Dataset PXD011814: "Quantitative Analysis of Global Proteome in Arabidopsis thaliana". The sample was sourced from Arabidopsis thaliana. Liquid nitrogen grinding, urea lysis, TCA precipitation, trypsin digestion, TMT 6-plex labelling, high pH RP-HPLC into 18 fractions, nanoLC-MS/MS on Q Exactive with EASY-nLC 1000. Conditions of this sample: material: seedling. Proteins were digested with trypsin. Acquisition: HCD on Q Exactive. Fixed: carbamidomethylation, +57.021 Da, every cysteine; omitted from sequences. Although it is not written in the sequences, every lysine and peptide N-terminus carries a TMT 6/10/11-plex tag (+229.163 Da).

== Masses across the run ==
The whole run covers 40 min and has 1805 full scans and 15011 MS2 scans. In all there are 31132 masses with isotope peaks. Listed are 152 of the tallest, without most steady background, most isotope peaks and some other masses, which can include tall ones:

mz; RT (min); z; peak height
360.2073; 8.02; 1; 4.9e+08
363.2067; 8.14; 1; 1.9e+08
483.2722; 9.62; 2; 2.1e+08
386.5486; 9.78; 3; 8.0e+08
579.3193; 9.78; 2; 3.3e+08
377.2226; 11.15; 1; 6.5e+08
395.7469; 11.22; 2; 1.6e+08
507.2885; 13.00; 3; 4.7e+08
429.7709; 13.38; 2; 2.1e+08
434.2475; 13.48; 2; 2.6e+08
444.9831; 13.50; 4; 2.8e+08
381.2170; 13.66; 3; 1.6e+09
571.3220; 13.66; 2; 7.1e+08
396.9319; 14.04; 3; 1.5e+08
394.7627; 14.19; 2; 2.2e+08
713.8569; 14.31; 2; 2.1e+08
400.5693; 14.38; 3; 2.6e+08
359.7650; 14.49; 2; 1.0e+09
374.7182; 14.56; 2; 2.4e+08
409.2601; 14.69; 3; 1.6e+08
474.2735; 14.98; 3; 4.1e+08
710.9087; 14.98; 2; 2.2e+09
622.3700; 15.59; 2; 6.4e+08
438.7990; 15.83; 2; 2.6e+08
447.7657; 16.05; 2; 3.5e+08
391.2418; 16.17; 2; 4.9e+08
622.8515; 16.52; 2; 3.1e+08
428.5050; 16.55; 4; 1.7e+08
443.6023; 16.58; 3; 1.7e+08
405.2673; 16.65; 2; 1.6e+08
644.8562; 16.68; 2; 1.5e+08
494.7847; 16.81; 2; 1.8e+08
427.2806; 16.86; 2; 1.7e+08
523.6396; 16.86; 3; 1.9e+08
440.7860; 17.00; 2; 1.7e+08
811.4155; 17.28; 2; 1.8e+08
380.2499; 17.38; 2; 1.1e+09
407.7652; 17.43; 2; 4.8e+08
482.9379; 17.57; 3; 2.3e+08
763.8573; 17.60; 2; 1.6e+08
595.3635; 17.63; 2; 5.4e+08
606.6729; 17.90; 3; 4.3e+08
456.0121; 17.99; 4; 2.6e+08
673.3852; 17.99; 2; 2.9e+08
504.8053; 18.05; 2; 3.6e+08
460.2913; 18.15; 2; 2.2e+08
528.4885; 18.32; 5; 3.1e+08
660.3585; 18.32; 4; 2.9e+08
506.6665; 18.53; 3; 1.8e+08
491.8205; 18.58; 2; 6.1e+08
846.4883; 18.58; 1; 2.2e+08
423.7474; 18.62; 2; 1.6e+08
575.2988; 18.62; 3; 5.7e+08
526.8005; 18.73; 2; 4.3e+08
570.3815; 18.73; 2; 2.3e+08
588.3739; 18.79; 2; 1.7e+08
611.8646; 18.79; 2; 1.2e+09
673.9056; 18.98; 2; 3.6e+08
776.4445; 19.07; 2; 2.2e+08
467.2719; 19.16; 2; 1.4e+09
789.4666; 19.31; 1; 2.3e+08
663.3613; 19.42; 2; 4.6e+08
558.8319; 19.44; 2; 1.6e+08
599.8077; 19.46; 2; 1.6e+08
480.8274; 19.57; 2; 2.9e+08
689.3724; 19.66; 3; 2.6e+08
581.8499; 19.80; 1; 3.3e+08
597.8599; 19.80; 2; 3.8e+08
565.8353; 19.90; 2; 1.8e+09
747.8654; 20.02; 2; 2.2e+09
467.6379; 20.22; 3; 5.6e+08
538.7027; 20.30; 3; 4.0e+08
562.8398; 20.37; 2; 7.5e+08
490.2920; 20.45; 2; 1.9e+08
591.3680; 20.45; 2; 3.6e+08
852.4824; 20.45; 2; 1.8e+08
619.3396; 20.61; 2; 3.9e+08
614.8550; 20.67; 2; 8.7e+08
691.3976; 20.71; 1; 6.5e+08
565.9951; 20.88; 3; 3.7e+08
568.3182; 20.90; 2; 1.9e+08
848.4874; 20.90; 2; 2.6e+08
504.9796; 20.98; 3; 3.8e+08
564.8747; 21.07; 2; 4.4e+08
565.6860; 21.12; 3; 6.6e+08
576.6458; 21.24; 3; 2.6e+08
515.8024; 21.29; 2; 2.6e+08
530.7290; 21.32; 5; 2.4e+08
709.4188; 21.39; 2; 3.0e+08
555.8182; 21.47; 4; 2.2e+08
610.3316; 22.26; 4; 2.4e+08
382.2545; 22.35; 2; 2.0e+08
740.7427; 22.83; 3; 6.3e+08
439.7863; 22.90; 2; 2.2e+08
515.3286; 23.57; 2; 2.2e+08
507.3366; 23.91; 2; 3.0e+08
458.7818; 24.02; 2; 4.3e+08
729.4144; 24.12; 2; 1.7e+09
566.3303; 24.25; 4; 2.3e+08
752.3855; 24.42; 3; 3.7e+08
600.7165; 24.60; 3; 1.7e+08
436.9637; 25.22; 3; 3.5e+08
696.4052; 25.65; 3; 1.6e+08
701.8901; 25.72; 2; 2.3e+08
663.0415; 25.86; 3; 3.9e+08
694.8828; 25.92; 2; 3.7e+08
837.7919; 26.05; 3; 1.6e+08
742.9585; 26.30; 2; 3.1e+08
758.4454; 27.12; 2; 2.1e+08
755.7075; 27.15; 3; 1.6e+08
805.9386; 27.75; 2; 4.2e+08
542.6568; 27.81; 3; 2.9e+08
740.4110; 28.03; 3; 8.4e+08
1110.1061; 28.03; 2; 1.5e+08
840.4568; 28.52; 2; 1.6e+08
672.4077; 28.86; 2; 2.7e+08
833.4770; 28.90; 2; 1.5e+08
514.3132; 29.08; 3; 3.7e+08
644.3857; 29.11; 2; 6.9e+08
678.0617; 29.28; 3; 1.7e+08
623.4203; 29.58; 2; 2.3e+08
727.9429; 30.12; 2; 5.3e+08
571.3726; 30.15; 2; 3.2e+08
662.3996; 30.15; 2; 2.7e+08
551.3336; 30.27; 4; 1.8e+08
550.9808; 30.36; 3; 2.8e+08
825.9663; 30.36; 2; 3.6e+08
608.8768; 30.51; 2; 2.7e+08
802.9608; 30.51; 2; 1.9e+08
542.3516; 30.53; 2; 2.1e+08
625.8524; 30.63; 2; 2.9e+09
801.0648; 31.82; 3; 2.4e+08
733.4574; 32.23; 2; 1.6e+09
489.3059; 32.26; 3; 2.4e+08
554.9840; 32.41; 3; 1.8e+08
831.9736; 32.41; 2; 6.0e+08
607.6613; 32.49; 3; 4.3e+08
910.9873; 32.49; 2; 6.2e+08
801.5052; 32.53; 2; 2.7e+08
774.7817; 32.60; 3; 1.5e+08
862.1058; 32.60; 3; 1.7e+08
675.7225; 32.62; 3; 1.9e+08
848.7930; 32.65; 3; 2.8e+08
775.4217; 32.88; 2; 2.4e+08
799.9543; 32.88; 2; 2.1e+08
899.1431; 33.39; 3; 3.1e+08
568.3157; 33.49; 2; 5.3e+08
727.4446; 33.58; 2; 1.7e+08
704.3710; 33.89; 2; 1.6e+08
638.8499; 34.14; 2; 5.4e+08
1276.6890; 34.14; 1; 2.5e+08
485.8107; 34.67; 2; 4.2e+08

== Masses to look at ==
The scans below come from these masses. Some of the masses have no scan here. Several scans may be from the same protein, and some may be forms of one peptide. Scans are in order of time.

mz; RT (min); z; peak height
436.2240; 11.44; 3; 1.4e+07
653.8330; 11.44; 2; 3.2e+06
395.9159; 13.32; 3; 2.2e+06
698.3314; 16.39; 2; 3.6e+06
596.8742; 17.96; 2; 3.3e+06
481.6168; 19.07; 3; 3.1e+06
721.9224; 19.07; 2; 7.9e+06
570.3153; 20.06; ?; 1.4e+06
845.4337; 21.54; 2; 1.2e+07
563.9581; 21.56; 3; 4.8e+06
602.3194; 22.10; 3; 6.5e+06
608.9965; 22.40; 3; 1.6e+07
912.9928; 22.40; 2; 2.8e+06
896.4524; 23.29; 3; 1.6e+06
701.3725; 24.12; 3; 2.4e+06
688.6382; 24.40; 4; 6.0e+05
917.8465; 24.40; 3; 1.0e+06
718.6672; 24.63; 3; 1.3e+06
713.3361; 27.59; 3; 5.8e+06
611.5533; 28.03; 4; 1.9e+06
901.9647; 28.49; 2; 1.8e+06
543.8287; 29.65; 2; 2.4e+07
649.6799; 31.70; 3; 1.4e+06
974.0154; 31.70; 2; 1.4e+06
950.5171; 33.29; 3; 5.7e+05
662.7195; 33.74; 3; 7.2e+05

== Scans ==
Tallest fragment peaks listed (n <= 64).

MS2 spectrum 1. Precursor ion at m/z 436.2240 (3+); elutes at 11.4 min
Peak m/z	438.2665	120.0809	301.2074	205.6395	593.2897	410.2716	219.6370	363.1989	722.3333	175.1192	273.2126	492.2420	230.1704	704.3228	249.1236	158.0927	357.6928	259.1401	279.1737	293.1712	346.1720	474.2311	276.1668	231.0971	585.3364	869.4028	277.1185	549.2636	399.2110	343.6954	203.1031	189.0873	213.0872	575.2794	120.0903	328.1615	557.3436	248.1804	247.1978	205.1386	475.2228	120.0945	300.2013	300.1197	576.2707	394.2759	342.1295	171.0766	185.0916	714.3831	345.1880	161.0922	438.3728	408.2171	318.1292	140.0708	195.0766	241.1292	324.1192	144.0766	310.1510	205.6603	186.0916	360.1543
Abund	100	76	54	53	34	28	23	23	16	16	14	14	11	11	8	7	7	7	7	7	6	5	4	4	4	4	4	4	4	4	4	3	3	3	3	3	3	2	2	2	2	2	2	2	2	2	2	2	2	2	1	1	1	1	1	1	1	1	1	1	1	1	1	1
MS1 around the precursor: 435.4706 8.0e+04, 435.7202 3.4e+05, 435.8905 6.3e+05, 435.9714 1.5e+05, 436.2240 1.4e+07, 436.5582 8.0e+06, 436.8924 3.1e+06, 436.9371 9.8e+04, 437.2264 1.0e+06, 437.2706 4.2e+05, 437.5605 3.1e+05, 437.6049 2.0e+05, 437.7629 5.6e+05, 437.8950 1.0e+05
Ranked matches: {"AHFETESTR": "very high, 99%"}
Interpreted peaks: 175.1192 -> y1 +R, 276.1668 -> y2 +T, 363.1989 -> y3 +S, 492.2420 -> y4 +E, 593.2897 -> y5 +T, 722.3333 -> y6 +E, 869.4028 -> y7 +F, 301.2074 -> b1 +A, 438.2665 -> b2 +H, 219.6370 -> b2^2, 585.3364 -> b3 +F, 293.1712 -> b3^2, 714.3831 -> b4 +E, 357.6928 -> b4^2, 408.2171 -> b5^2 +T, 158.0927 -> y1-17, 259.1401 -> y2-17, 345.1880 -> y3-18, 346.1720 -> y3-17, 474.2311 -> y4-18, 575.2794 -> y5-18, 704.3228 -> y6-18, 399.2110 -> b5-18^2, 273.2126 -> a1, 410.2716 -> a2, 557.3436 -> a3, 161.0922 -> ST-28 internal, 171.0766 -> ST-18 internal, 189.0873 -> ST internal, 203.1031 -> ET-28 internal, 213.0872 -> ET-18 internal, 231.0971 -> ET internal, 249.1236 -> FE-28 internal, 277.1185 -> FE internal, 300.1197 -> TES-18 internal, 318.1292 -> TES internal, 120.0809 -> imm. F, 230.1704 -> whole tag

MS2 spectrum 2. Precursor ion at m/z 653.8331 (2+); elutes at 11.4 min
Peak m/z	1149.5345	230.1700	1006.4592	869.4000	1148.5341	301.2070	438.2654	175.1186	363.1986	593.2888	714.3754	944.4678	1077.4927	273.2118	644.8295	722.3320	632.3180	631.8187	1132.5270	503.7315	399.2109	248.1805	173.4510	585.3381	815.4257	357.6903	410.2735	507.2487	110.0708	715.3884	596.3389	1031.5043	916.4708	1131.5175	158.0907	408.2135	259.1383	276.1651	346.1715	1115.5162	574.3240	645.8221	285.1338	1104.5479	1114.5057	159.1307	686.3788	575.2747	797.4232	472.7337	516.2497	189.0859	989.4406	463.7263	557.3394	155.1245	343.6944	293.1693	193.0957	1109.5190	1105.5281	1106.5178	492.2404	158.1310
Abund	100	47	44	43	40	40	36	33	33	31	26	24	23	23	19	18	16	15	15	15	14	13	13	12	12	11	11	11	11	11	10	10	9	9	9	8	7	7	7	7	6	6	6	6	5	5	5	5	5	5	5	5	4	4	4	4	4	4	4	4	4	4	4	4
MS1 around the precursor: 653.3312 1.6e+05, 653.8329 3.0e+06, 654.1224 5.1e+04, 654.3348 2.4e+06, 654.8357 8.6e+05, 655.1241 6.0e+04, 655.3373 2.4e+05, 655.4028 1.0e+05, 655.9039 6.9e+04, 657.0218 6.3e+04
Same neutral mass as scan 1, in a different charge state and at about the same time. Shared peaks include scan 1's b5^2, y1, y2, y3, y4, y5, y6 and y7.
Ranked matches: {"AHFETESTR": "very high, 99%"}
Interpreted peaks: 175.1186 -> y1 +R, 276.1651 -> y2 +T, 363.1986 -> y3 +S, 492.2404 -> y4 +E, 593.2888 -> y5 +T, 722.3320 -> y6 +E, 869.4000 -> y7 +F, 1006.4592 -> y8 +H, 503.7315 -> y8^2, 301.2070 -> b1 +A, 438.2654 -> b2 +H, 585.3381 -> b3 +F, 714.3754 -> b4 +E, 357.6903 -> b4^2, 815.4257 -> b5 +T, 408.2135 -> b5^2, 944.4678 -> b6 +E, 472.7337 -> b6^2, 1031.5043 -> b7 +S, 516.2497 -> b7^2, 158.0907 -> y1-17, 259.1383 -> y2-17, 346.1715 -> y3-17, 575.2747 -> y5-18, 989.4406 -> y8-17, 797.4232 -> b5-18, 399.2109 -> b5-18^2, 463.7263 -> b6-18^2, 507.2487 -> b7-18^2, 273.2118 -> a1, 410.2735 -> a2, 557.3394 -> a3, 686.3788 -> a4, 916.4708 -> a6, 644.8295 -> prec-18^2, 189.0859 -> ST internal, 285.1338 -> HF internal, 110.0708 -> imm. H, 230.1700 -> whole tag

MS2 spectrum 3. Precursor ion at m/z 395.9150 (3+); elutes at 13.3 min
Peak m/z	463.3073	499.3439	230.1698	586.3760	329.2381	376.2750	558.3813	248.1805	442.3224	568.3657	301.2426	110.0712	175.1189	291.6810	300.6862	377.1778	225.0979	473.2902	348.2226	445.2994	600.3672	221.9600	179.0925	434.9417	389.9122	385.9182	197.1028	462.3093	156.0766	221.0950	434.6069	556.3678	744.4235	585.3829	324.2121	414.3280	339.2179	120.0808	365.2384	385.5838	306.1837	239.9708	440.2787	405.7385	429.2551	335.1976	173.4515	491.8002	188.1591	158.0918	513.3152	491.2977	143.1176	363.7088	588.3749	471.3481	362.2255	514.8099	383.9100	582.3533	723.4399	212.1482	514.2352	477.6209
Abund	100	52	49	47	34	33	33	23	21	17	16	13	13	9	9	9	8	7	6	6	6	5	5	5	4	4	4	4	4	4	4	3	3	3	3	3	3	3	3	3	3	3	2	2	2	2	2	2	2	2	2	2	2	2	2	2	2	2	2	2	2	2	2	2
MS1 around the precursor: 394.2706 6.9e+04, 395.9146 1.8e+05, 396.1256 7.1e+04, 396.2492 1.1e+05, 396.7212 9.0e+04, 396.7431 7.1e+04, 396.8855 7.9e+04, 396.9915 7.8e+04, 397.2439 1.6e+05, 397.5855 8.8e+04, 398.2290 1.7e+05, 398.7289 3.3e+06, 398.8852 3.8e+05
Ranked matches: {"VLGSHSK": "very high, 99%"}
Interpreted peaks: 376.2750 -> y1 +K, 463.3073 -> y2 +S, 600.3672 -> y3 +H, 300.6862 -> y3^2, 744.4235 -> y5 +GS, 429.2551 -> y6^2 +L, 329.2381 -> b1 +V, 442.3224 -> b2 +L, 499.3439 -> b3 +G, 586.3760 -> b4 +S, 723.4399 -> b5 +H, 405.7385 -> b6^2 +S, 445.2994 -> y2-18, 582.3533 -> y3-18, 291.6810 -> y3-18^2, 335.1976 -> y4-18^2, 363.7088 -> y5-18^2, 568.3657 -> b4-18, 301.2426 -> a1, 414.3280 -> a2, 471.3481 -> a3, 558.3813 -> a4, 389.9122 -> prec-18^3, 197.1028 -> SH-28 internal, 225.0979 -> SH internal, 110.0712 -> imm. H, 230.1698 -> whole tag

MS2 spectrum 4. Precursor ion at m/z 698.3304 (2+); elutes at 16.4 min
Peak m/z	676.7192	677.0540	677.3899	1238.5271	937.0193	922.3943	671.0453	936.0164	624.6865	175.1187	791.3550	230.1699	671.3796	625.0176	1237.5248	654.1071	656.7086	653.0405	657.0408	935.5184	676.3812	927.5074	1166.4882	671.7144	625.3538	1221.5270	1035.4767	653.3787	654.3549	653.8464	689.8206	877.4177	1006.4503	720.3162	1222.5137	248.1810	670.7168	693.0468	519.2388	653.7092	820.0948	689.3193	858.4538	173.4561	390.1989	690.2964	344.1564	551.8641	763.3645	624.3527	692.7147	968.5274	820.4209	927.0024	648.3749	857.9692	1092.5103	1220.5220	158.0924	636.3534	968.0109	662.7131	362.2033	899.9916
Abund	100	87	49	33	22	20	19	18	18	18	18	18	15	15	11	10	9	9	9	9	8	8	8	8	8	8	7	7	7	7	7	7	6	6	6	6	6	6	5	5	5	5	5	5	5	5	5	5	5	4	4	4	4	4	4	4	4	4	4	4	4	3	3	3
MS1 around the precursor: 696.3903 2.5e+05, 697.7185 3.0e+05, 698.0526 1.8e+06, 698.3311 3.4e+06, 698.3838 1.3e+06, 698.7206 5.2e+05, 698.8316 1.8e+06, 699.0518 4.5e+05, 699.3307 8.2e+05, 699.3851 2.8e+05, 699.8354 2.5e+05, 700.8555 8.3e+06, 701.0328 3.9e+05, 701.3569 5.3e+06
Ranked matches: {"CENSAMLGER": "very high, 99%"}
Interpreted peaks: 175.1187 -> y1 +R, 763.3645 -> y7, 877.4177 -> y8 +N, 1006.4503 -> y9 +E, 390.1989 -> b1 +C, 519.2388 -> b2 +E, 720.3162 -> b4 +NS, 791.3550 -> b5 +A, 922.3943 -> b6 +M, 1035.4767 -> b7 +L, 1092.5103 -> b8 +G, 1221.5270 -> b9 +E, 158.0924 -> y1-17, 344.1564 -> y3-17, 362.2033 -> a1, 689.3193 -> prec-18^2, 689.8206 -> prec-17^2, 230.1699 -> whole tag

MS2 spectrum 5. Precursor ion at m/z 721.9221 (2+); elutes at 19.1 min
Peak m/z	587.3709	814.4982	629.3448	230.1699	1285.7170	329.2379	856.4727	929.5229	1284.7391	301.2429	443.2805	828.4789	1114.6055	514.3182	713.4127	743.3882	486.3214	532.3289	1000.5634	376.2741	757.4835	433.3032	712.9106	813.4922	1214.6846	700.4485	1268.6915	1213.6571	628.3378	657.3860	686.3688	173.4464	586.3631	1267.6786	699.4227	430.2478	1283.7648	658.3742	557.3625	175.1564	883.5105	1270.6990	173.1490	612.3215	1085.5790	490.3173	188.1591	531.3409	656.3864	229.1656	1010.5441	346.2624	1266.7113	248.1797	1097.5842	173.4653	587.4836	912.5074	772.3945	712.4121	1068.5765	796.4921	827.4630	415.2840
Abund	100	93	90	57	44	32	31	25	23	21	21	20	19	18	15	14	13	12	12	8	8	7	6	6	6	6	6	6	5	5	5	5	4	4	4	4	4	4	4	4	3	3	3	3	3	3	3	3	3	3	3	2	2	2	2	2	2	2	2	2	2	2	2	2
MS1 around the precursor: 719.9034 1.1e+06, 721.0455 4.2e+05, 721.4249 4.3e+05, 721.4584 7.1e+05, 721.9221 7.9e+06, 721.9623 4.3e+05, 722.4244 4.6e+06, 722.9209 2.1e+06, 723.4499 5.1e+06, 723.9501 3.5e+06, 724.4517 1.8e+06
Ranked matches: {"VNAN[Deamidated]GGLPGGK": "very high, 99%"}
Interpreted peaks: 376.2741 -> y1 +K, 490.3173 -> y3 +GG, 587.3709 -> y4 +P, 700.4485 -> y5 +L, 757.4835 -> y6 +G, 814.4982 -> y7 +G, 929.5229 -> y8 +N[Deamidated], 1000.5634 -> y9 +A, 1114.6055 -> y10 +N, 329.2379 -> b1 +V, 443.2805 -> b2 +N, 514.3182 -> b3 +A, 629.3448 -> b4 +N[Deamidated], 686.3688 -> b5 +G, 743.3882 -> b6 +G, 856.4727 -> b7 +L, 1010.5441 -> b9 +PG, 912.5074 -> y8-17, 1097.5842 -> y10-17, 612.3215 -> b4-17, 301.2429 -> a1, 415.2840 -> a2, 486.3214 -> a3, 658.3742 -> a5, 828.4789 -> a7, 712.9106 -> prec-18^2, 713.4127 -> prec-17^2, 230.1699 -> whole tag

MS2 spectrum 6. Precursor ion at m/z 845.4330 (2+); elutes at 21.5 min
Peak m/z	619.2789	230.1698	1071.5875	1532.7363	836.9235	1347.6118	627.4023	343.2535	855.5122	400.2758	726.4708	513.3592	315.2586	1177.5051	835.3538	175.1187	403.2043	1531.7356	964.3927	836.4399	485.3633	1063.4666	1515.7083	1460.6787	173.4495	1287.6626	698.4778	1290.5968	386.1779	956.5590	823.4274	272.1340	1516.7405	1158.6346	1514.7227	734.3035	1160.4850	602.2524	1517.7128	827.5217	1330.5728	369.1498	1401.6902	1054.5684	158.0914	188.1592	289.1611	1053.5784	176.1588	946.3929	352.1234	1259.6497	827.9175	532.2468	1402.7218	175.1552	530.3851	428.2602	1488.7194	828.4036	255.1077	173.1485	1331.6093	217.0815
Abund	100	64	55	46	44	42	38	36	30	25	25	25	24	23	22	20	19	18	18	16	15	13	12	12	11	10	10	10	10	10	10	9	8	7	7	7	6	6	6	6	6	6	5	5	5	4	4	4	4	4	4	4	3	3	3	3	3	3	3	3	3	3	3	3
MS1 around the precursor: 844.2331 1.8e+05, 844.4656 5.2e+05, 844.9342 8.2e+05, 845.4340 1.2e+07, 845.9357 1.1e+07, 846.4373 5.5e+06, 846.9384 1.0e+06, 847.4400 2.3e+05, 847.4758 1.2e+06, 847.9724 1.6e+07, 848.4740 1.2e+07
Ranked matches: {"LGLNVETDSENNR": "very high, 99%"}
Interpreted peaks: 175.1187 -> y1 +R, 289.1611 -> y2 +N, 403.2043 -> y3 +N, 532.2468 -> y4 +E, 619.2789 -> y5 +S, 734.3035 -> y6 +D, 835.3538 -> y7 +T, 964.3927 -> y8 +E, 1063.4666 -> y9 +V, 1177.5051 -> y10 +N, 1290.5968 -> y11 +L, 1347.6118 -> y12 +G, 343.2535 -> b1 +L, 400.2758 -> b2 +G, 513.3592 -> b3 +L, 627.4023 -> b4 +N, 726.4708 -> b5 +V, 855.5122 -> b6 +E, 956.5590 -> b7 +T, 1071.5875 -> b8 +D, 1287.6626 -> b10 +SE, 158.0914 -> y1-17, 272.1340 -> y2-17, 386.1779 -> y3-17, 602.2524 -> y5-17, 946.3929 -> y8-18, 1160.4850 -> y10-17, 1053.5784 -> b8-18, 1054.5684 -> b8-17, 315.2586 -> a1, 485.3633 -> a3, 698.4778 -> a5, 827.5217 -> a6, 836.9235 -> prec-17^2, 217.0815 -> TD internal, 230.1698 -> whole tag

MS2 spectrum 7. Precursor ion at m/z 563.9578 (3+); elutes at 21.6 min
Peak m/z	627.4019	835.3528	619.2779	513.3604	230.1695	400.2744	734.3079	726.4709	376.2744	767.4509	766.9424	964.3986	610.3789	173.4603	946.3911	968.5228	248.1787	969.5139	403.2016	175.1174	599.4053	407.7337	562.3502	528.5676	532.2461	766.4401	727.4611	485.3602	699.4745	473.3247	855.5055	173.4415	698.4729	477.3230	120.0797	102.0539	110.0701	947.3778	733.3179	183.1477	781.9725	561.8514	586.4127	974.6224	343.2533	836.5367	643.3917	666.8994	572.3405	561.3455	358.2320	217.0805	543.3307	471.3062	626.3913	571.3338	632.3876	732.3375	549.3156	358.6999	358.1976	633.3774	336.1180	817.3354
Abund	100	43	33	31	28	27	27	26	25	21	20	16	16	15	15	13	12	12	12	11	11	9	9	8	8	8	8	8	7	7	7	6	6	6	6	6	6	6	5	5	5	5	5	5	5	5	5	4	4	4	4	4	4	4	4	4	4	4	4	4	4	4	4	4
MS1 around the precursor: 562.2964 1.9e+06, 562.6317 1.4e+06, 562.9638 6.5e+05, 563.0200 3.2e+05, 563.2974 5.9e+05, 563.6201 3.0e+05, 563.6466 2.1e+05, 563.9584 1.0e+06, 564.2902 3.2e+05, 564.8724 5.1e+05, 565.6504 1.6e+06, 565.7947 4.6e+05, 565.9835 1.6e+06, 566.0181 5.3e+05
The same neutral mass as scan 6, in a different charge state and at about the same time. The peaks in common include that scan's b6, y1, y3, y4, y5, y6, y7 and y8.
Ranked matches: {"LGLNVETDSENNR": "very high, 99%"}
Interpreted peaks: 175.1174 -> y1 +R, 403.2016 -> y3 +NN, 532.2461 -> y4 +E, 619.2779 -> y5 +S, 734.3079 -> y6 +D, 835.3528 -> y7 +T, 964.3986 -> y8 +E, 343.2533 -> b1 +L, 400.2744 -> b2 +G, 513.3604 -> b3 +L, 627.4019 -> b4 +N, 726.4709 -> b5 +V, 855.5055 -> b6 +E, 817.3354 -> y7-18, 946.3911 -> y8-18, 947.3778 -> y8-17, 610.3789 -> b4-17, 485.3602 -> a3, 599.4053 -> a4, 698.4729 -> a5, 217.0805 -> TD internal, 102.0539 -> imm. E, 230.1695 -> whole tag

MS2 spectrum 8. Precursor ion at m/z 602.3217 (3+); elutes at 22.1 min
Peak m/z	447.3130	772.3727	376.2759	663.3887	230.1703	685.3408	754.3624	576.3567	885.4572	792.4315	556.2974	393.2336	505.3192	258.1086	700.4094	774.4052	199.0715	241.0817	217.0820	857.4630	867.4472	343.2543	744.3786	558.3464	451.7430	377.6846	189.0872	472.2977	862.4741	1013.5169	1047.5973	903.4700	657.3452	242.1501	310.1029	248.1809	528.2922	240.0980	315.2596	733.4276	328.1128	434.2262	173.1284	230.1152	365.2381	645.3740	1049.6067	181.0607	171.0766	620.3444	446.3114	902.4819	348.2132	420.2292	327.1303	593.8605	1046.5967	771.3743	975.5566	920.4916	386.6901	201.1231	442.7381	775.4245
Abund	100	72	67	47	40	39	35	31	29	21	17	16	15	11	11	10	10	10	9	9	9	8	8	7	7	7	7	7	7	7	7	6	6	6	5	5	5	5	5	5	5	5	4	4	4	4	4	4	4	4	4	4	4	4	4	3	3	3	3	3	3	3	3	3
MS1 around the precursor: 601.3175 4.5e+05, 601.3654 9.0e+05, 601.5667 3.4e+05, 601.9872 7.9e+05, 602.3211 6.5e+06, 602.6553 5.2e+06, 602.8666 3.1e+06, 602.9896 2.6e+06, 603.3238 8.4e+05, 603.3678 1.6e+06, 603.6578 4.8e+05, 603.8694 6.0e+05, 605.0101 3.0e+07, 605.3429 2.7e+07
Ranked matches: {"YYESLQESEAK": "high, 90%"}
Interpreted peaks: 376.2759 -> y1 +K, 447.3130 -> y2 +A, 576.3567 -> y3 +E, 663.3887 -> y4 +S, 792.4315 -> y5 +E, 920.4916 -> y6 +Q, 393.2336 -> b1 +Y, 556.2974 -> b2 +Y, 685.3408 -> b3 +E, 772.3727 -> b4 +S, 885.4572 -> b5 +L, 1013.5169 -> b6 +Q, 558.3464 -> y3-18, 645.3740 -> y4-18, 902.4819 -> y6-18, 903.4700 -> y6-17, 451.7430 -> y6-18^2, 754.3624 -> b4-18, 867.4472 -> b5-18, 365.2381 -> a1, 657.3452 -> a3, 744.3786 -> a4, 857.4630 -> a5, 173.1284 -> SL-28 internal, 189.0872 -> ES-28 internal, 199.0715 -> ES-18 internal, 201.1231 -> SL internal, 217.0820 -> ES internal, 230.1152 -> QE-28 internal, 240.0980 -> QE-18 internal, 242.1501 -> LQ internal, 258.1086 -> QE internal, 230.1703 -> whole tag

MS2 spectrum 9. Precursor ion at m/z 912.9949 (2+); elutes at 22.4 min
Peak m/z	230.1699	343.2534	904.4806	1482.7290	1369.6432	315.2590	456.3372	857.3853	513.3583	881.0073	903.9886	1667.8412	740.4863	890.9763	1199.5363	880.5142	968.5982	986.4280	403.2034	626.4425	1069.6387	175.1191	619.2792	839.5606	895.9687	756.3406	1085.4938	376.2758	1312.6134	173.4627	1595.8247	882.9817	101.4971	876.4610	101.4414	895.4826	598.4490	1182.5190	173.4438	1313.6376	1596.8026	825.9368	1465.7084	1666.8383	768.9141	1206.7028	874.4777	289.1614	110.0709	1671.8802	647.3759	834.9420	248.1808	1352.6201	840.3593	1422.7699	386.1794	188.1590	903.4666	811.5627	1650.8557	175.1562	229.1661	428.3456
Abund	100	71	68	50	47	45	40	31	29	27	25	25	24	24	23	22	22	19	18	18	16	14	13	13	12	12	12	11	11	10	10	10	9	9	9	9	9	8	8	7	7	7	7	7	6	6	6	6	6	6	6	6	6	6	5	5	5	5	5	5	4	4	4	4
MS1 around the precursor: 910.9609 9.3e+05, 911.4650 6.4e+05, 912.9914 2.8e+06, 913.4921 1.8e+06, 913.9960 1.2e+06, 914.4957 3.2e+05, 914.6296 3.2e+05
Ranked matches: {"ILGLNVETHSENNR": "very high, 99%"}
Interpreted peaks: 175.1191 -> y1 +R, 289.1614 -> y2 +N, 403.2034 -> y3 +N, 619.2792 -> y5 +SE, 756.3406 -> y6 +H, 857.3853 -> y7 +T, 986.4280 -> y8 +E, 1085.4938 -> y9 +V, 1199.5363 -> y10 +N, 1312.6134 -> y11 +L, 1369.6432 -> y12 +G, 1482.7290 -> y13 +L, 343.2534 -> b1 +I, 456.3372 -> b2 +L, 513.3583 -> b3 +G, 626.4425 -> b4 +L, 740.4863 -> b5 +N, 839.5606 -> b6 +V, 968.5982 -> b7 +E, 1069.6387 -> b8 +T, 1206.7028 -> b9 +H, 647.3759 -> b10^2 +S, 1422.7699 -> b11 +E, 768.9141 -> b12^2 +N, 1650.8557 -> b13 +N, 825.9368 -> b13^2, 386.1794 -> y3-17, 840.3593 -> y7-17, 1182.5190 -> y10-17, 1352.6201 -> y12-17, 1465.7084 -> y13-17, 315.2590 -> a1, 428.3456 -> a2, 598.4490 -> a4, 811.5627 -> a6, 903.9886 -> prec-18^2, 904.4806 -> prec-17^2, 110.0709 -> imm. H, 230.1699 -> whole tag

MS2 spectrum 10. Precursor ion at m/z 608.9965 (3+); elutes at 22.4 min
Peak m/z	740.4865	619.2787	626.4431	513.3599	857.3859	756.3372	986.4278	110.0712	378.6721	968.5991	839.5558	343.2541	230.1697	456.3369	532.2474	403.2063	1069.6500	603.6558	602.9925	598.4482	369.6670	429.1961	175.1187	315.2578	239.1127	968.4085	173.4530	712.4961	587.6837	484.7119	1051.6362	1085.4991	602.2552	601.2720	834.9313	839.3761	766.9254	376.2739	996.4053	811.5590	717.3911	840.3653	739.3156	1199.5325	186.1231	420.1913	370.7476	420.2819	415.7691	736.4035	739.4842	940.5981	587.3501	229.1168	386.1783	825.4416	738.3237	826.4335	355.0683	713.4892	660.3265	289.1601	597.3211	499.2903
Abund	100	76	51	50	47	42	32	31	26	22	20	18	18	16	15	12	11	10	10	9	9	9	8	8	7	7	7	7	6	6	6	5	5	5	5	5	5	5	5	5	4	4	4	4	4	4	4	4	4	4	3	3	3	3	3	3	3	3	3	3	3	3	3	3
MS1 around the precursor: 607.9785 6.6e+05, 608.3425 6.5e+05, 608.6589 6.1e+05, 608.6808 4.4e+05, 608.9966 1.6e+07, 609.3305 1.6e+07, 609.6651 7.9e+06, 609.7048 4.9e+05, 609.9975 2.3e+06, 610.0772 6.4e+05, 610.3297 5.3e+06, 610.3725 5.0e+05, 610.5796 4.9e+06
The same neutral mass as scan 9, in a different charge state and at about the same time. Shared peaks include that scan's y2, y3, y5, y6, y7, y8, y9 and y10.
Ranked matches: {"ILGLNVETHSENNR": "very high, 99%"}
Interpreted peaks: 175.1187 -> y1 +R, 289.1601 -> y2 +N, 403.2063 -> y3 +N, 532.2474 -> y4 +E, 619.2787 -> y5 +S, 756.3372 -> y6 +H, 378.6721 -> y6^2, 857.3859 -> y7 +T, 429.1961 -> y7^2, 986.4278 -> y8 +E, 1085.4991 -> y9 +V, 1199.5325 -> y10 +N, 343.2541 -> b1 +I, 456.3369 -> b2 +L, 513.3599 -> b3 +G, 626.4431 -> b4 +L, 740.4865 -> b5 +N, 839.5558 -> b6 +V, 968.5991 -> b7 +E, 1069.6500 -> b8 +T, 386.1783 -> y3-17, 601.2720 -> y5-18, 602.2552 -> y5-17, 738.3237 -> y6-18, 739.3156 -> y6-17, 369.6670 -> y6-18^2, 839.3761 -> y7-18, 840.3653 -> y7-17, 420.1913 -> y7-18^2, 968.4085 -> y8-18, 484.7119 -> y8-18^2, 1051.6362 -> b8-18, 315.2578 -> a1, 598.4482 -> a4, 712.4961 -> a5, 811.5590 -> a6, 940.5981 -> a7, 602.9925 -> prec-18^3, 229.1168 -> VE internal, 239.1127 -> TH internal, 110.0712 -> imm. H, 230.1697 -> whole tag

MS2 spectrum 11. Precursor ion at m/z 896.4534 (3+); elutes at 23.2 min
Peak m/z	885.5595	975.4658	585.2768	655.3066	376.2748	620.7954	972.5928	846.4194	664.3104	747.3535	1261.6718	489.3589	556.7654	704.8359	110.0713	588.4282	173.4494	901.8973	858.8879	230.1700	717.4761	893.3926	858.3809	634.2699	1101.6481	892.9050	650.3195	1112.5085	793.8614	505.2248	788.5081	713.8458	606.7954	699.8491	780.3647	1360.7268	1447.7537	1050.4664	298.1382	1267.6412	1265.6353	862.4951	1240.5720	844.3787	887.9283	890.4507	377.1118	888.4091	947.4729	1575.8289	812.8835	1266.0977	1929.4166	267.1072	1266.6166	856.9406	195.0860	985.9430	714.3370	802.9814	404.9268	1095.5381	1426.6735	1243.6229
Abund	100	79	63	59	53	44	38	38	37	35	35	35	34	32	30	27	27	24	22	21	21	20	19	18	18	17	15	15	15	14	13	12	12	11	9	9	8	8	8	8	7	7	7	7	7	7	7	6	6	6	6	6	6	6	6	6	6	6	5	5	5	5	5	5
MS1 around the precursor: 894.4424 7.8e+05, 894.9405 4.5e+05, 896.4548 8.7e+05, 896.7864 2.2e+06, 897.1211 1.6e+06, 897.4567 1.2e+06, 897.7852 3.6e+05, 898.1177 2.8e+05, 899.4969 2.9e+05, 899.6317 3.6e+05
Ranked matches: {"CDELVEHGASVCESPAEVIK": "very high, 99%"}
Interpreted peaks: 376.2748 -> y1 +K, 489.3589 -> y2 +I, 588.4282 -> y3 +V, 717.4761 -> y4 +E, 788.5081 -> y5 +A, 885.5595 -> y6 +P, 972.5928 -> y7 +S, 1261.6718 -> y9 +CE, 1360.7268 -> y10 +V, 1447.7537 -> y11 +S, 1575.8289 -> y13 +GA, 856.9406 -> y14^2 +H, 505.2248 -> b2 +CD, 634.2699 -> b3 +E, 747.3535 -> b4 +L, 846.4194 -> b5 +V, 975.4658 -> b6 +E, 556.7654 -> b7^2 +H, 585.2768 -> b8^2 +G, 1240.5720 -> b9 +A, 620.7954 -> b9^2, 664.3104 -> b10^2 +S, 1426.6735 -> b11 +V, 713.8458 -> b11^2, 793.8614 -> b12^2 +C, 858.3809 -> b13^2 +E, 901.8973 -> b14^2 +S, 985.9430 -> b16^2 +PA, 1050.4664 -> b17^2 +E, 655.3066 -> b10-18^2, 704.8359 -> b11-18^2, 947.4729 -> a6, 890.4507 -> prec-18^3, 195.0860 -> HG internal, 267.1072 -> EH internal, 298.1382 -> PAE internal, 377.1118 -> CES internal, 110.0713 -> imm. H, 230.1700 -> whole tag, 858.8879 -> b13^2 isotope

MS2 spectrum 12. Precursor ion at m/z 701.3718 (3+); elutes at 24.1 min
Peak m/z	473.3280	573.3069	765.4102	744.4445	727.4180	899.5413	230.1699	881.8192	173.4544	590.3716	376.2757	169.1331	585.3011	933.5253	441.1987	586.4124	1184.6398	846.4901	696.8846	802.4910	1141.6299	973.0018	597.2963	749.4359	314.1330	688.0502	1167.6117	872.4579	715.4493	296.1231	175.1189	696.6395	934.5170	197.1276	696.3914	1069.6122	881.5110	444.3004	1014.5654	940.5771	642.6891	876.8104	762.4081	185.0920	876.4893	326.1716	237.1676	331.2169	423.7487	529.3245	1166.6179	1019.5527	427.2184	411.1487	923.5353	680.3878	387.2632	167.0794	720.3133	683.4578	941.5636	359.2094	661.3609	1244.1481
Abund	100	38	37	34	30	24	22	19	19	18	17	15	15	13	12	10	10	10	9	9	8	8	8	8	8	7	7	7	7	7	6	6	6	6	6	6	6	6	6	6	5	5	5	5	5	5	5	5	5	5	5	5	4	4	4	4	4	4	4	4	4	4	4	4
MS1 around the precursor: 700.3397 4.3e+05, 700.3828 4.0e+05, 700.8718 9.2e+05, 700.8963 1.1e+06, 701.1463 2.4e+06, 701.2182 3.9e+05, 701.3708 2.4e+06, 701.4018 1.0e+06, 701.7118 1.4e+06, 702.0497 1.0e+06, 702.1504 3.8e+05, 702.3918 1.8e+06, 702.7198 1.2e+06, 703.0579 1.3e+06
Ranked matches: {"EVDPLRDDSPPEFK": "high, 90%"}
Interpreted peaks: 376.2757 -> y1 +K, 749.4359 -> y4 +PEF, 846.4901 -> y5 +P, 423.7487 -> y5^2, 933.5253 -> y6 +S, 765.4102 -> y11^2, 872.4579 -> y13^2 +VD, 359.2094 -> b1 +E, 573.3069 -> b3 +VD, 585.3011 -> b8^2, 331.2169 -> a1, 326.1716 -> DPL internal, 597.2963 -> PLRDD internal, 230.1699 -> whole tag

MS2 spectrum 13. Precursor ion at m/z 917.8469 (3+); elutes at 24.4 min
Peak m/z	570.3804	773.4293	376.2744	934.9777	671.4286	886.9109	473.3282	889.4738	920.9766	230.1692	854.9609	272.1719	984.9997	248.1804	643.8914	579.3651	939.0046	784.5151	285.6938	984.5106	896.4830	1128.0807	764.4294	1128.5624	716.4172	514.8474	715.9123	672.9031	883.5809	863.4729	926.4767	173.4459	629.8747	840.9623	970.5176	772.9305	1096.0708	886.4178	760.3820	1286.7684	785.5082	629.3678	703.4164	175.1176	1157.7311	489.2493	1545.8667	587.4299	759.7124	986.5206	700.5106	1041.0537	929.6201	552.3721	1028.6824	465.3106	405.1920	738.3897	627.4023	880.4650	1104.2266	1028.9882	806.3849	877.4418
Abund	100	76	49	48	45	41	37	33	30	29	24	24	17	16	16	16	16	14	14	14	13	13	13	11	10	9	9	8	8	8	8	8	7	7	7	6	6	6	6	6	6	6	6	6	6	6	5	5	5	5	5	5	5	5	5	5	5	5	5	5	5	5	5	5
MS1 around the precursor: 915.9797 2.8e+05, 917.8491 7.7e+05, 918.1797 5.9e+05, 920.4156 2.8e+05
Ranked matches: {"KLGATVEEGSDYCVITPPK": "very high, 99%"}
Interpreted peaks: 376.2744 -> y1 +K, 473.3282 -> y2 +P, 570.3804 -> y3 +P, 285.6938 -> y3^2, 671.4286 -> y4 +T, 784.5151 -> y5 +I, 883.5809 -> y6 +V, 587.4299 -> b1 +K, 700.5106 -> b2 +L, 929.6201 -> b5 +GAT, 465.3106 -> b5^2, 1028.6824 -> b6 +V, 514.8474 -> b6^2, 1157.7311 -> b7 +E, 579.3651 -> b7^2, 1286.7684 -> b8 +E, 643.8914 -> b8^2, 715.9123 -> b10^2 +GS, 1545.8667 -> b11 +D, 773.4293 -> b11^2, 854.9609 -> b12^2 +Y, 934.9777 -> b13^2 +C, 984.5106 -> b14^2 +V, 1041.0537 -> b15^2 +I, 552.3721 -> y3-18, 764.4294 -> b11-18^2, 230.1692 -> whole tag, 716.4172 -> b10^2 isotope

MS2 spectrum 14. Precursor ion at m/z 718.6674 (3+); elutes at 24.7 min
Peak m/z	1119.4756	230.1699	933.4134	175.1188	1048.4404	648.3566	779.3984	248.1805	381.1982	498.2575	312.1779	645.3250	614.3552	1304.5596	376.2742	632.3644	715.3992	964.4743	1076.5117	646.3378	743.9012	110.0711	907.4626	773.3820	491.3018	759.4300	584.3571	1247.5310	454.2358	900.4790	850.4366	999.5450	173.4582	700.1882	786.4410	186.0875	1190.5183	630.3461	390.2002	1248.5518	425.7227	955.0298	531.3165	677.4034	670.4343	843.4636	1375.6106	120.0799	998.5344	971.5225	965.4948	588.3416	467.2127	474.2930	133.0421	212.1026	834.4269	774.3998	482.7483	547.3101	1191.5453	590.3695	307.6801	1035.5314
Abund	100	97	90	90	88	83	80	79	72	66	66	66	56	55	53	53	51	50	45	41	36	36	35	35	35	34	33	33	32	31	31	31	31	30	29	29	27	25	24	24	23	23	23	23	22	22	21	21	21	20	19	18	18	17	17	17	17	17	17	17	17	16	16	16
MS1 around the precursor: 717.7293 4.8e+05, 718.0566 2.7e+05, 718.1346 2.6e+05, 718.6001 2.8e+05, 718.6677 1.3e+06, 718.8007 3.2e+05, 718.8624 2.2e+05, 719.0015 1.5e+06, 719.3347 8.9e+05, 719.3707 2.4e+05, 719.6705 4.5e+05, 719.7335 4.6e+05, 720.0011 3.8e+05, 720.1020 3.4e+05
Ranked matches: {"MLGTM[Oxidation]AGGAADCQFWHR": "high, 90%", "M[Oxidation]LGTMAGGAADCQFWHR": "very low, 10%"}
Too few site-determining ions to place the modification firmly.
Interpreted peaks under the best match: 175.1188 -> y1 +R, 312.1779 -> y2 +H, 498.2575 -> y3 +W, 645.3250 -> y4 +F, 773.3820 -> y5 +Q, 933.4134 -> y6 +C, 467.2127 -> y6^2, 1048.4404 -> y7 +D, 1119.4756 -> y8 +A, 1190.5183 -> y9 +A, 1247.5310 -> y10 +G, 1304.5596 -> y11 +G, 1375.6106 -> y12 +A, 474.2930 -> b2 +ML, 531.3165 -> b3 +G, 632.3644 -> b4 +T, 779.3984 -> b5 +M[Oxidation], 850.4366 -> b6 +A, 907.4626 -> b7 +G, 964.4743 -> b8 +G, 614.3552 -> b4-18, 715.3992 -> b5-64, 786.4410 -> b6-64, 843.4636 -> b7-64, 900.4790 -> b8-64, 971.5225 -> b9-64, 186.0875 -> AGG internal, 110.0711 -> imm. H, 120.0799 -> imm. F, 133.0421 -> imm. C(cam), 230.1699 -> whole tag

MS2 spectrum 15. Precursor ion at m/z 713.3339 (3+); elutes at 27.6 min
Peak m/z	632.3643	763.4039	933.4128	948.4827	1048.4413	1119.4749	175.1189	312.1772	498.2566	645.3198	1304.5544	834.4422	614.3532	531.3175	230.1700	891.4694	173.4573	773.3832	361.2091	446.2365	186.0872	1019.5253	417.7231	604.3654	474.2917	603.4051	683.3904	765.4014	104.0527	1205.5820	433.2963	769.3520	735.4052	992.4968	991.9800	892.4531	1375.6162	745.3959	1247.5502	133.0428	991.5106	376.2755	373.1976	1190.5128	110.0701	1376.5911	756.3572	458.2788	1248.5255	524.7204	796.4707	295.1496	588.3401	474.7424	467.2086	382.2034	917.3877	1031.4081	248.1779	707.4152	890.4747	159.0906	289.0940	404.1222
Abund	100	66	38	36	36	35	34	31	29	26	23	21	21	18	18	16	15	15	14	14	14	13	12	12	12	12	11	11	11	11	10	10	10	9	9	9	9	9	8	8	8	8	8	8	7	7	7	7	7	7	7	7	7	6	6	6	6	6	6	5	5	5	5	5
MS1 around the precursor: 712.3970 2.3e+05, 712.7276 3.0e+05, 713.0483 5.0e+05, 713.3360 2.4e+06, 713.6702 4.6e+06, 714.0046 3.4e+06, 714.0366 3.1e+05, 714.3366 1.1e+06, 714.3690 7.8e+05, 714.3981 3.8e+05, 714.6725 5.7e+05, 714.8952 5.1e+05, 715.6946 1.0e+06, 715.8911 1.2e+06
Against scan 14, this peptide measures about 16.00 Da lighter. Shared peaks include that scan's y5, y6, y6^2, y7, y8, y9, y10 and y11. Moved by the same mass: scan 14's b5 to 763.4039, b6 to 834.4422, b7 to 891.4694, b8 to 948.4827.
Ranked matches: {"MLGTMAGGAADCQFWHR": "very high, 99%"}
Interpreted peaks: 175.1189 -> y1 +R, 312.1772 -> y2 +H, 498.2566 -> y3 +W, 645.3198 -> y4 +F, 773.3832 -> y5 +Q, 933.4128 -> y6 +C, 467.2086 -> y6^2, 1048.4413 -> y7 +D, 524.7204 -> y7^2, 1119.4749 -> y8 +A, 1190.5128 -> y9 +A, 1247.5502 -> y10 +G, 1304.5544 -> y11 +G, 361.2091 -> b1 +M, 474.2917 -> b2 +L, 531.3175 -> b3 +G, 632.3643 -> b4 +T, 763.4039 -> b5 +M, 834.4422 -> b6 +A, 891.4694 -> b7 +G, 948.4827 -> b8 +G, 1019.5253 -> b9 +A, 1205.5820 -> b11 +AD, 295.1496 -> y2-17, 756.3572 -> y5-17, 1031.4081 -> y7-17, 614.3532 -> b4-18, 745.3959 -> b5-18, 604.3654 -> a4, 735.4052 -> a5, 186.0872 -> AGG internal, 289.0940 -> CQ internal, 404.1222 -> DCQ internal, 104.0527 -> imm. M, 110.0701 -> imm. H, 133.0428 -> imm. C(cam), 159.0906 -> imm. W, 230.1700 -> whole tag

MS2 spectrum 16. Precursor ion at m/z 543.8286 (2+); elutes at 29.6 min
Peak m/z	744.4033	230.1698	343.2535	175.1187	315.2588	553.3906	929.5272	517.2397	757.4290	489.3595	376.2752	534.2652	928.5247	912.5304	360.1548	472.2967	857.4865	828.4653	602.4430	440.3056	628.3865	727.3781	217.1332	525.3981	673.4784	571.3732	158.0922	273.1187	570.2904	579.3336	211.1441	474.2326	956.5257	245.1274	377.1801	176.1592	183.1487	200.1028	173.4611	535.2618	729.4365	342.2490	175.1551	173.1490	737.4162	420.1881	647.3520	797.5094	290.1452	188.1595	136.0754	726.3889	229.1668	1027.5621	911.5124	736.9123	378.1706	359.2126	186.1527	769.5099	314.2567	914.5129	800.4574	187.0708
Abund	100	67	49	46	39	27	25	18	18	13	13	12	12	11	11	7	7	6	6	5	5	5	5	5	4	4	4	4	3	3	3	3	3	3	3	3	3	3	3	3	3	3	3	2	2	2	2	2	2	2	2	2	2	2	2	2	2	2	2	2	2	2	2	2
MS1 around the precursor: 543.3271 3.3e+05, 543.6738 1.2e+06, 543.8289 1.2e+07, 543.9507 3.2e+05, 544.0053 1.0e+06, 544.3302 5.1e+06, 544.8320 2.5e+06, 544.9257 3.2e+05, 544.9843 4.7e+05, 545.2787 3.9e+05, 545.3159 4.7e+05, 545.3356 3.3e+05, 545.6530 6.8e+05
Ranked matches: {"IPLPFDR": "high, 95%"}
Interpreted peaks: 175.1187 -> y1 +R, 290.1452 -> y2 +D, 534.2652 -> y4 +PF, 647.3520 -> y5 +L, 744.4033 -> y6 +P, 343.2535 -> b1 +I, 440.3056 -> b2 +P, 553.3906 -> b3 +L, 797.5094 -> b5 +PF, 912.5304 -> b6 +D, 158.0922 -> y1-17, 273.1187 -> y2-17, 420.1881 -> y3-17, 517.2397 -> y4-17, 726.3889 -> y6-18, 727.3781 -> y6-17, 315.2588 -> a1, 525.3981 -> a3, 183.1487 -> PL-28 internal, 211.1441 -> PL internal, 217.1332 -> PF-28 internal, 245.1274 -> PF internal, 360.1548 -> PFD internal, 570.2904 -> PLPFD internal, 230.1698 -> whole tag

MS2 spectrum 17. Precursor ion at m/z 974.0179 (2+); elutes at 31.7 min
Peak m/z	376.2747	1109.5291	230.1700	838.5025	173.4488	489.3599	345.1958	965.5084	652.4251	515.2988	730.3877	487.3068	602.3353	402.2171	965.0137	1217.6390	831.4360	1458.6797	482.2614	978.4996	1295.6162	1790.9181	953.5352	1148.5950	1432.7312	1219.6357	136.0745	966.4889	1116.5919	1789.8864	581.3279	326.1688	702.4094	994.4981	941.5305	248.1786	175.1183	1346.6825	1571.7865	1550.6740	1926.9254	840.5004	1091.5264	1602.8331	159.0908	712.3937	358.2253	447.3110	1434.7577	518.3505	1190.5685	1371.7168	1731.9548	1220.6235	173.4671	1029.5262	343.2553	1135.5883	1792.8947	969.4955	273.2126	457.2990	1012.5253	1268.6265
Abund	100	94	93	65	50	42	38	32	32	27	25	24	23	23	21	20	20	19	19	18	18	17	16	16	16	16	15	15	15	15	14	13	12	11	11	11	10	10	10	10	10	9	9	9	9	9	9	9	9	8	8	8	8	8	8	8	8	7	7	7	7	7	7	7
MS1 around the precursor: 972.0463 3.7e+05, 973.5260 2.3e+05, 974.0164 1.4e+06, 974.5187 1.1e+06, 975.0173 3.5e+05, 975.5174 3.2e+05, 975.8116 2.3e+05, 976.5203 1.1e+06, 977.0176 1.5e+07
Ranked matches: {"DGLSQTYDWYLK": "very high, 99%"}
Interpreted peaks: 376.2747 -> y1 +K, 489.3599 -> y2 +L, 652.4251 -> y3 +Y, 838.5025 -> y4 +W, 953.5352 -> y5 +D, 1116.5919 -> y6 +Y, 1217.6390 -> y7 +T, 1432.7312 -> y9 +SQ, 1602.8331 -> y11 +GL, 345.1958 -> b1 +D, 402.2171 -> b2 +G, 515.2988 -> b3 +L, 602.3353 -> b4 +S, 730.3877 -> b5 +Q, 831.4360 -> b6 +T, 994.4981 -> b7 +Y, 1109.5291 -> b8 +D, 1295.6162 -> b9 +W, 1458.6797 -> b10 +Y, 712.3937 -> b5-18, 1091.5264 -> b8-18, 487.3068 -> a3, 965.0137 -> prec-18^2, 965.5084 -> prec-17^2, 136.0745 -> imm. Y, 159.0908 -> imm. W, 230.1700 -> whole tag

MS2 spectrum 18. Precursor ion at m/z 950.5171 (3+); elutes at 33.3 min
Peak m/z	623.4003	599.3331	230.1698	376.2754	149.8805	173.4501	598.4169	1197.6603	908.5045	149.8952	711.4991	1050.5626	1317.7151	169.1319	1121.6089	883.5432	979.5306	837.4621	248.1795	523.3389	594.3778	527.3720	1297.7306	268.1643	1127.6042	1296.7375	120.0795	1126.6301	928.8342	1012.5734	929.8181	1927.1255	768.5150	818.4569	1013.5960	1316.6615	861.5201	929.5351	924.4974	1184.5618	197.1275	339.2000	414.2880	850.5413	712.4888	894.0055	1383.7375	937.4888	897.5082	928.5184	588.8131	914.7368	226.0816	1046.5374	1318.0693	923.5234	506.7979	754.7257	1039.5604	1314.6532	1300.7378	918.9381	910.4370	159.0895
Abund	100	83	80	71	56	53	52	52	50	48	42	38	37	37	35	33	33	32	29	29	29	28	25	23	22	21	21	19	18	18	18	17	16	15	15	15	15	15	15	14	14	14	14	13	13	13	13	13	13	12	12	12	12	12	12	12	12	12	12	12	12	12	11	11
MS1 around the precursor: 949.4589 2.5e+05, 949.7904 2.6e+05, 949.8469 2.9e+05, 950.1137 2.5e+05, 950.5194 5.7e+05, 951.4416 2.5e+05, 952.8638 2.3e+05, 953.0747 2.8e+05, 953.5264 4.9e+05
Ranked matches: {"LALALGDENAVSM[Oxidation]PVAAAANEAFK selected as M+2": "very high, 99%"}
Interpreted peaks: 376.2754 -> y1 +K, 523.3389 -> y2 +F, 594.3778 -> y3 +A, 837.4621 -> y5 +NE, 908.5045 -> y6 +A, 979.5306 -> y7 +A, 1050.5626 -> y8 +A, 1121.6089 -> y9 +A, 1317.7151 -> y11 +PV, 414.2880 -> b2 +LA, 527.3720 -> b3 +L, 598.4169 -> b4 +A, 711.4991 -> b5 +L, 768.5150 -> b6 +G, 883.5432 -> b7 +D, 1012.5734 -> b8 +E, 1126.6301 -> b9 +N, 1197.6603 -> b10 +A, 1296.7375 -> b11 +V, 1383.7375 -> b12 +S, 169.1319 -> PV-28 internal, 197.1275 -> PV internal, 268.1643 -> PVA internal, 339.2000 -> PVAA internal, 120.0795 -> imm. F, 230.1698 -> whole tag, 1297.7306 -> b11 isotope

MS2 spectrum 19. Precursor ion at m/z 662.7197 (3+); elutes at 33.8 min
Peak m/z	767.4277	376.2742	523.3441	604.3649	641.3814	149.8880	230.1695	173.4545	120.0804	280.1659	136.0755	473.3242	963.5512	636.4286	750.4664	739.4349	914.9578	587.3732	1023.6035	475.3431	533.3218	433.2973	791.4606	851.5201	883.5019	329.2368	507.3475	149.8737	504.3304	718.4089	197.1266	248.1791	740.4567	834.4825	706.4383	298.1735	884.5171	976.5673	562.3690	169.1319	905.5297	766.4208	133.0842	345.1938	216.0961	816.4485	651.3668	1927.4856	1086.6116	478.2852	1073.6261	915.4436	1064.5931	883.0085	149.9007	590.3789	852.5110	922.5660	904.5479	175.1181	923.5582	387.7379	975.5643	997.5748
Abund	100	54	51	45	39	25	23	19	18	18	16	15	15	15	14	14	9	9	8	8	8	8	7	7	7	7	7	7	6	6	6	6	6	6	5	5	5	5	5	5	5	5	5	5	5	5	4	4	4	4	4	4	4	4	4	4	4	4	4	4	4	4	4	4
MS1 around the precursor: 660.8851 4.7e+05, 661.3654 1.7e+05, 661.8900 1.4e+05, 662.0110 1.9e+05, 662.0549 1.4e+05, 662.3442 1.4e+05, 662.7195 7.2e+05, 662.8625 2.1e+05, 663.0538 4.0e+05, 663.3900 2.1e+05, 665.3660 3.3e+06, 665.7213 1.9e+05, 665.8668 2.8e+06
Ranked matches: {"VFGAYPVTATNLFK": "very high, 99%"}
Interpreted peaks: 376.2742 -> y1 +K, 523.3441 -> y2 +F, 636.4286 -> y3 +L, 750.4664 -> y4 +N, 851.5201 -> y5 +T, 922.5660 -> y6 +A, 1023.6035 -> y7 +T, 329.2368 -> b1 +V, 533.3218 -> b3 +FG, 604.3649 -> b4 +A, 767.4277 -> b5 +Y, 963.5512 -> b7 +PV, 1064.5931 -> b8 +T, 834.4825 -> y5-17, 904.5479 -> y6-18, 905.5297 -> y6-17, 718.4089 -> y11-18^2, 739.4349 -> a5, 169.1319 -> PV-28 internal, 197.1266 -> PV internal, 216.0961 -> TN internal, 280.1659 -> PVT-18 internal, 298.1735 -> PVT internal, 120.0804 -> imm. F, 136.0755 -> imm. Y, 230.1695 -> whole tag

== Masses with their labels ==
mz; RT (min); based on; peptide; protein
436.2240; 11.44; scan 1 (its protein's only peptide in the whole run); AHFETESTR; T10O22.4 (Q9LM39) (rests on one peptide)
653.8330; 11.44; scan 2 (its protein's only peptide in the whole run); AHFETESTR; T10O22.4 (Q9LM39) (rests on one peptide)
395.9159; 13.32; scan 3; VLGSHSK; Pyruvate kinase (Q0WN17)
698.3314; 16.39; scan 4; CENSAMLGER; a variant or close relative of Pyruvate kinase (Q0WN17)
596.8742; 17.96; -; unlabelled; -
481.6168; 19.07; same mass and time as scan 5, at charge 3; VNAN[Deamidated]GGLPGGK; At2g45300
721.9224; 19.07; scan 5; VNAN[Deamidated]GGLPGGK; At2g45300
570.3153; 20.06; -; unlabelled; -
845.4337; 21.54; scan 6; LGLNVETDSENNR; At2g45300
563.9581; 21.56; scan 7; LGLNVETDSENNR; At2g45300
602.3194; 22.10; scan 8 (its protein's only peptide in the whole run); YYESLQESEAK; APS2 (rests on one peptide)
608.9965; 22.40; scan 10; ILGLNVETHSENNR; a variant or close relative of At2g45300
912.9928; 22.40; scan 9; ILGLNVETHSENNR; a variant or close relative of At2g45300
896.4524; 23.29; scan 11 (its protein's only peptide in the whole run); CDELVEHGASVCESPAEVIK; GLYR1 (rests on one peptide)
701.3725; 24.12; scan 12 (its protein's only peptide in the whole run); EVDPLRDDSPPEFK; At1g75700 (Q9LQZ4) (rests on one peptide)
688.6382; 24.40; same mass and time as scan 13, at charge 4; KLGATVEEGSDYCVITPPK; At2g45300
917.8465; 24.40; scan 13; KLGATVEEGSDYCVITPPK; At2g45300
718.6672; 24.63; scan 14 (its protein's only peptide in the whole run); MLGTM[Oxidation]AGGAADCQFWHR (site uncertain); PBE1 (or a close relative) (rests on one peptide)
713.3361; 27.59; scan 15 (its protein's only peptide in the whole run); MLGTMAGGAADCQFWHR; PBE1 (or a close relative) (rests on one peptide)
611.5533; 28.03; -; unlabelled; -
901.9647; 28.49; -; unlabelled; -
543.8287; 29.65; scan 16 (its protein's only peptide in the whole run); IPLPFDR; DAAT (rests on one peptide)
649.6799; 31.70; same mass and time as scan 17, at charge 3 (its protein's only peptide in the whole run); DGLSQTYDWYLK; GER1 (rests on one peptide)
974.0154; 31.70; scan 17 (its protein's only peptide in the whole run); DGLSQTYDWYLK; GER1 (rests on one peptide)
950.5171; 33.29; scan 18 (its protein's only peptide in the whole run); LALALGDENAVSM[Oxidation]PVAAAANEAFK selected as M+2; GLYR1 (rests on one peptide)
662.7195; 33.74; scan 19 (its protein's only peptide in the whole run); VFGAYPVTATNLFK; PES1 (rests on one peptide)

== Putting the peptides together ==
- Scans 3 and 4: 2 peptides of Pyruvate kinase (At5g63680, Q0WN17) or of its close relatives.
- Scans 5, 6, 7, 9, 10 and 13: 4 peptides of 3-phosphoshikimate 1-carboxyvinyltransferase, chloroplastic (At2g45300, P05466) or of its close relatives.
- Scans 11 and 18: 2 peptides of Glyoxylate/succinic semialdehyde reductase 1 (GLYR1, Q9LSV0). These scans cover residues 36-55 and 242-265 of its 289 residues.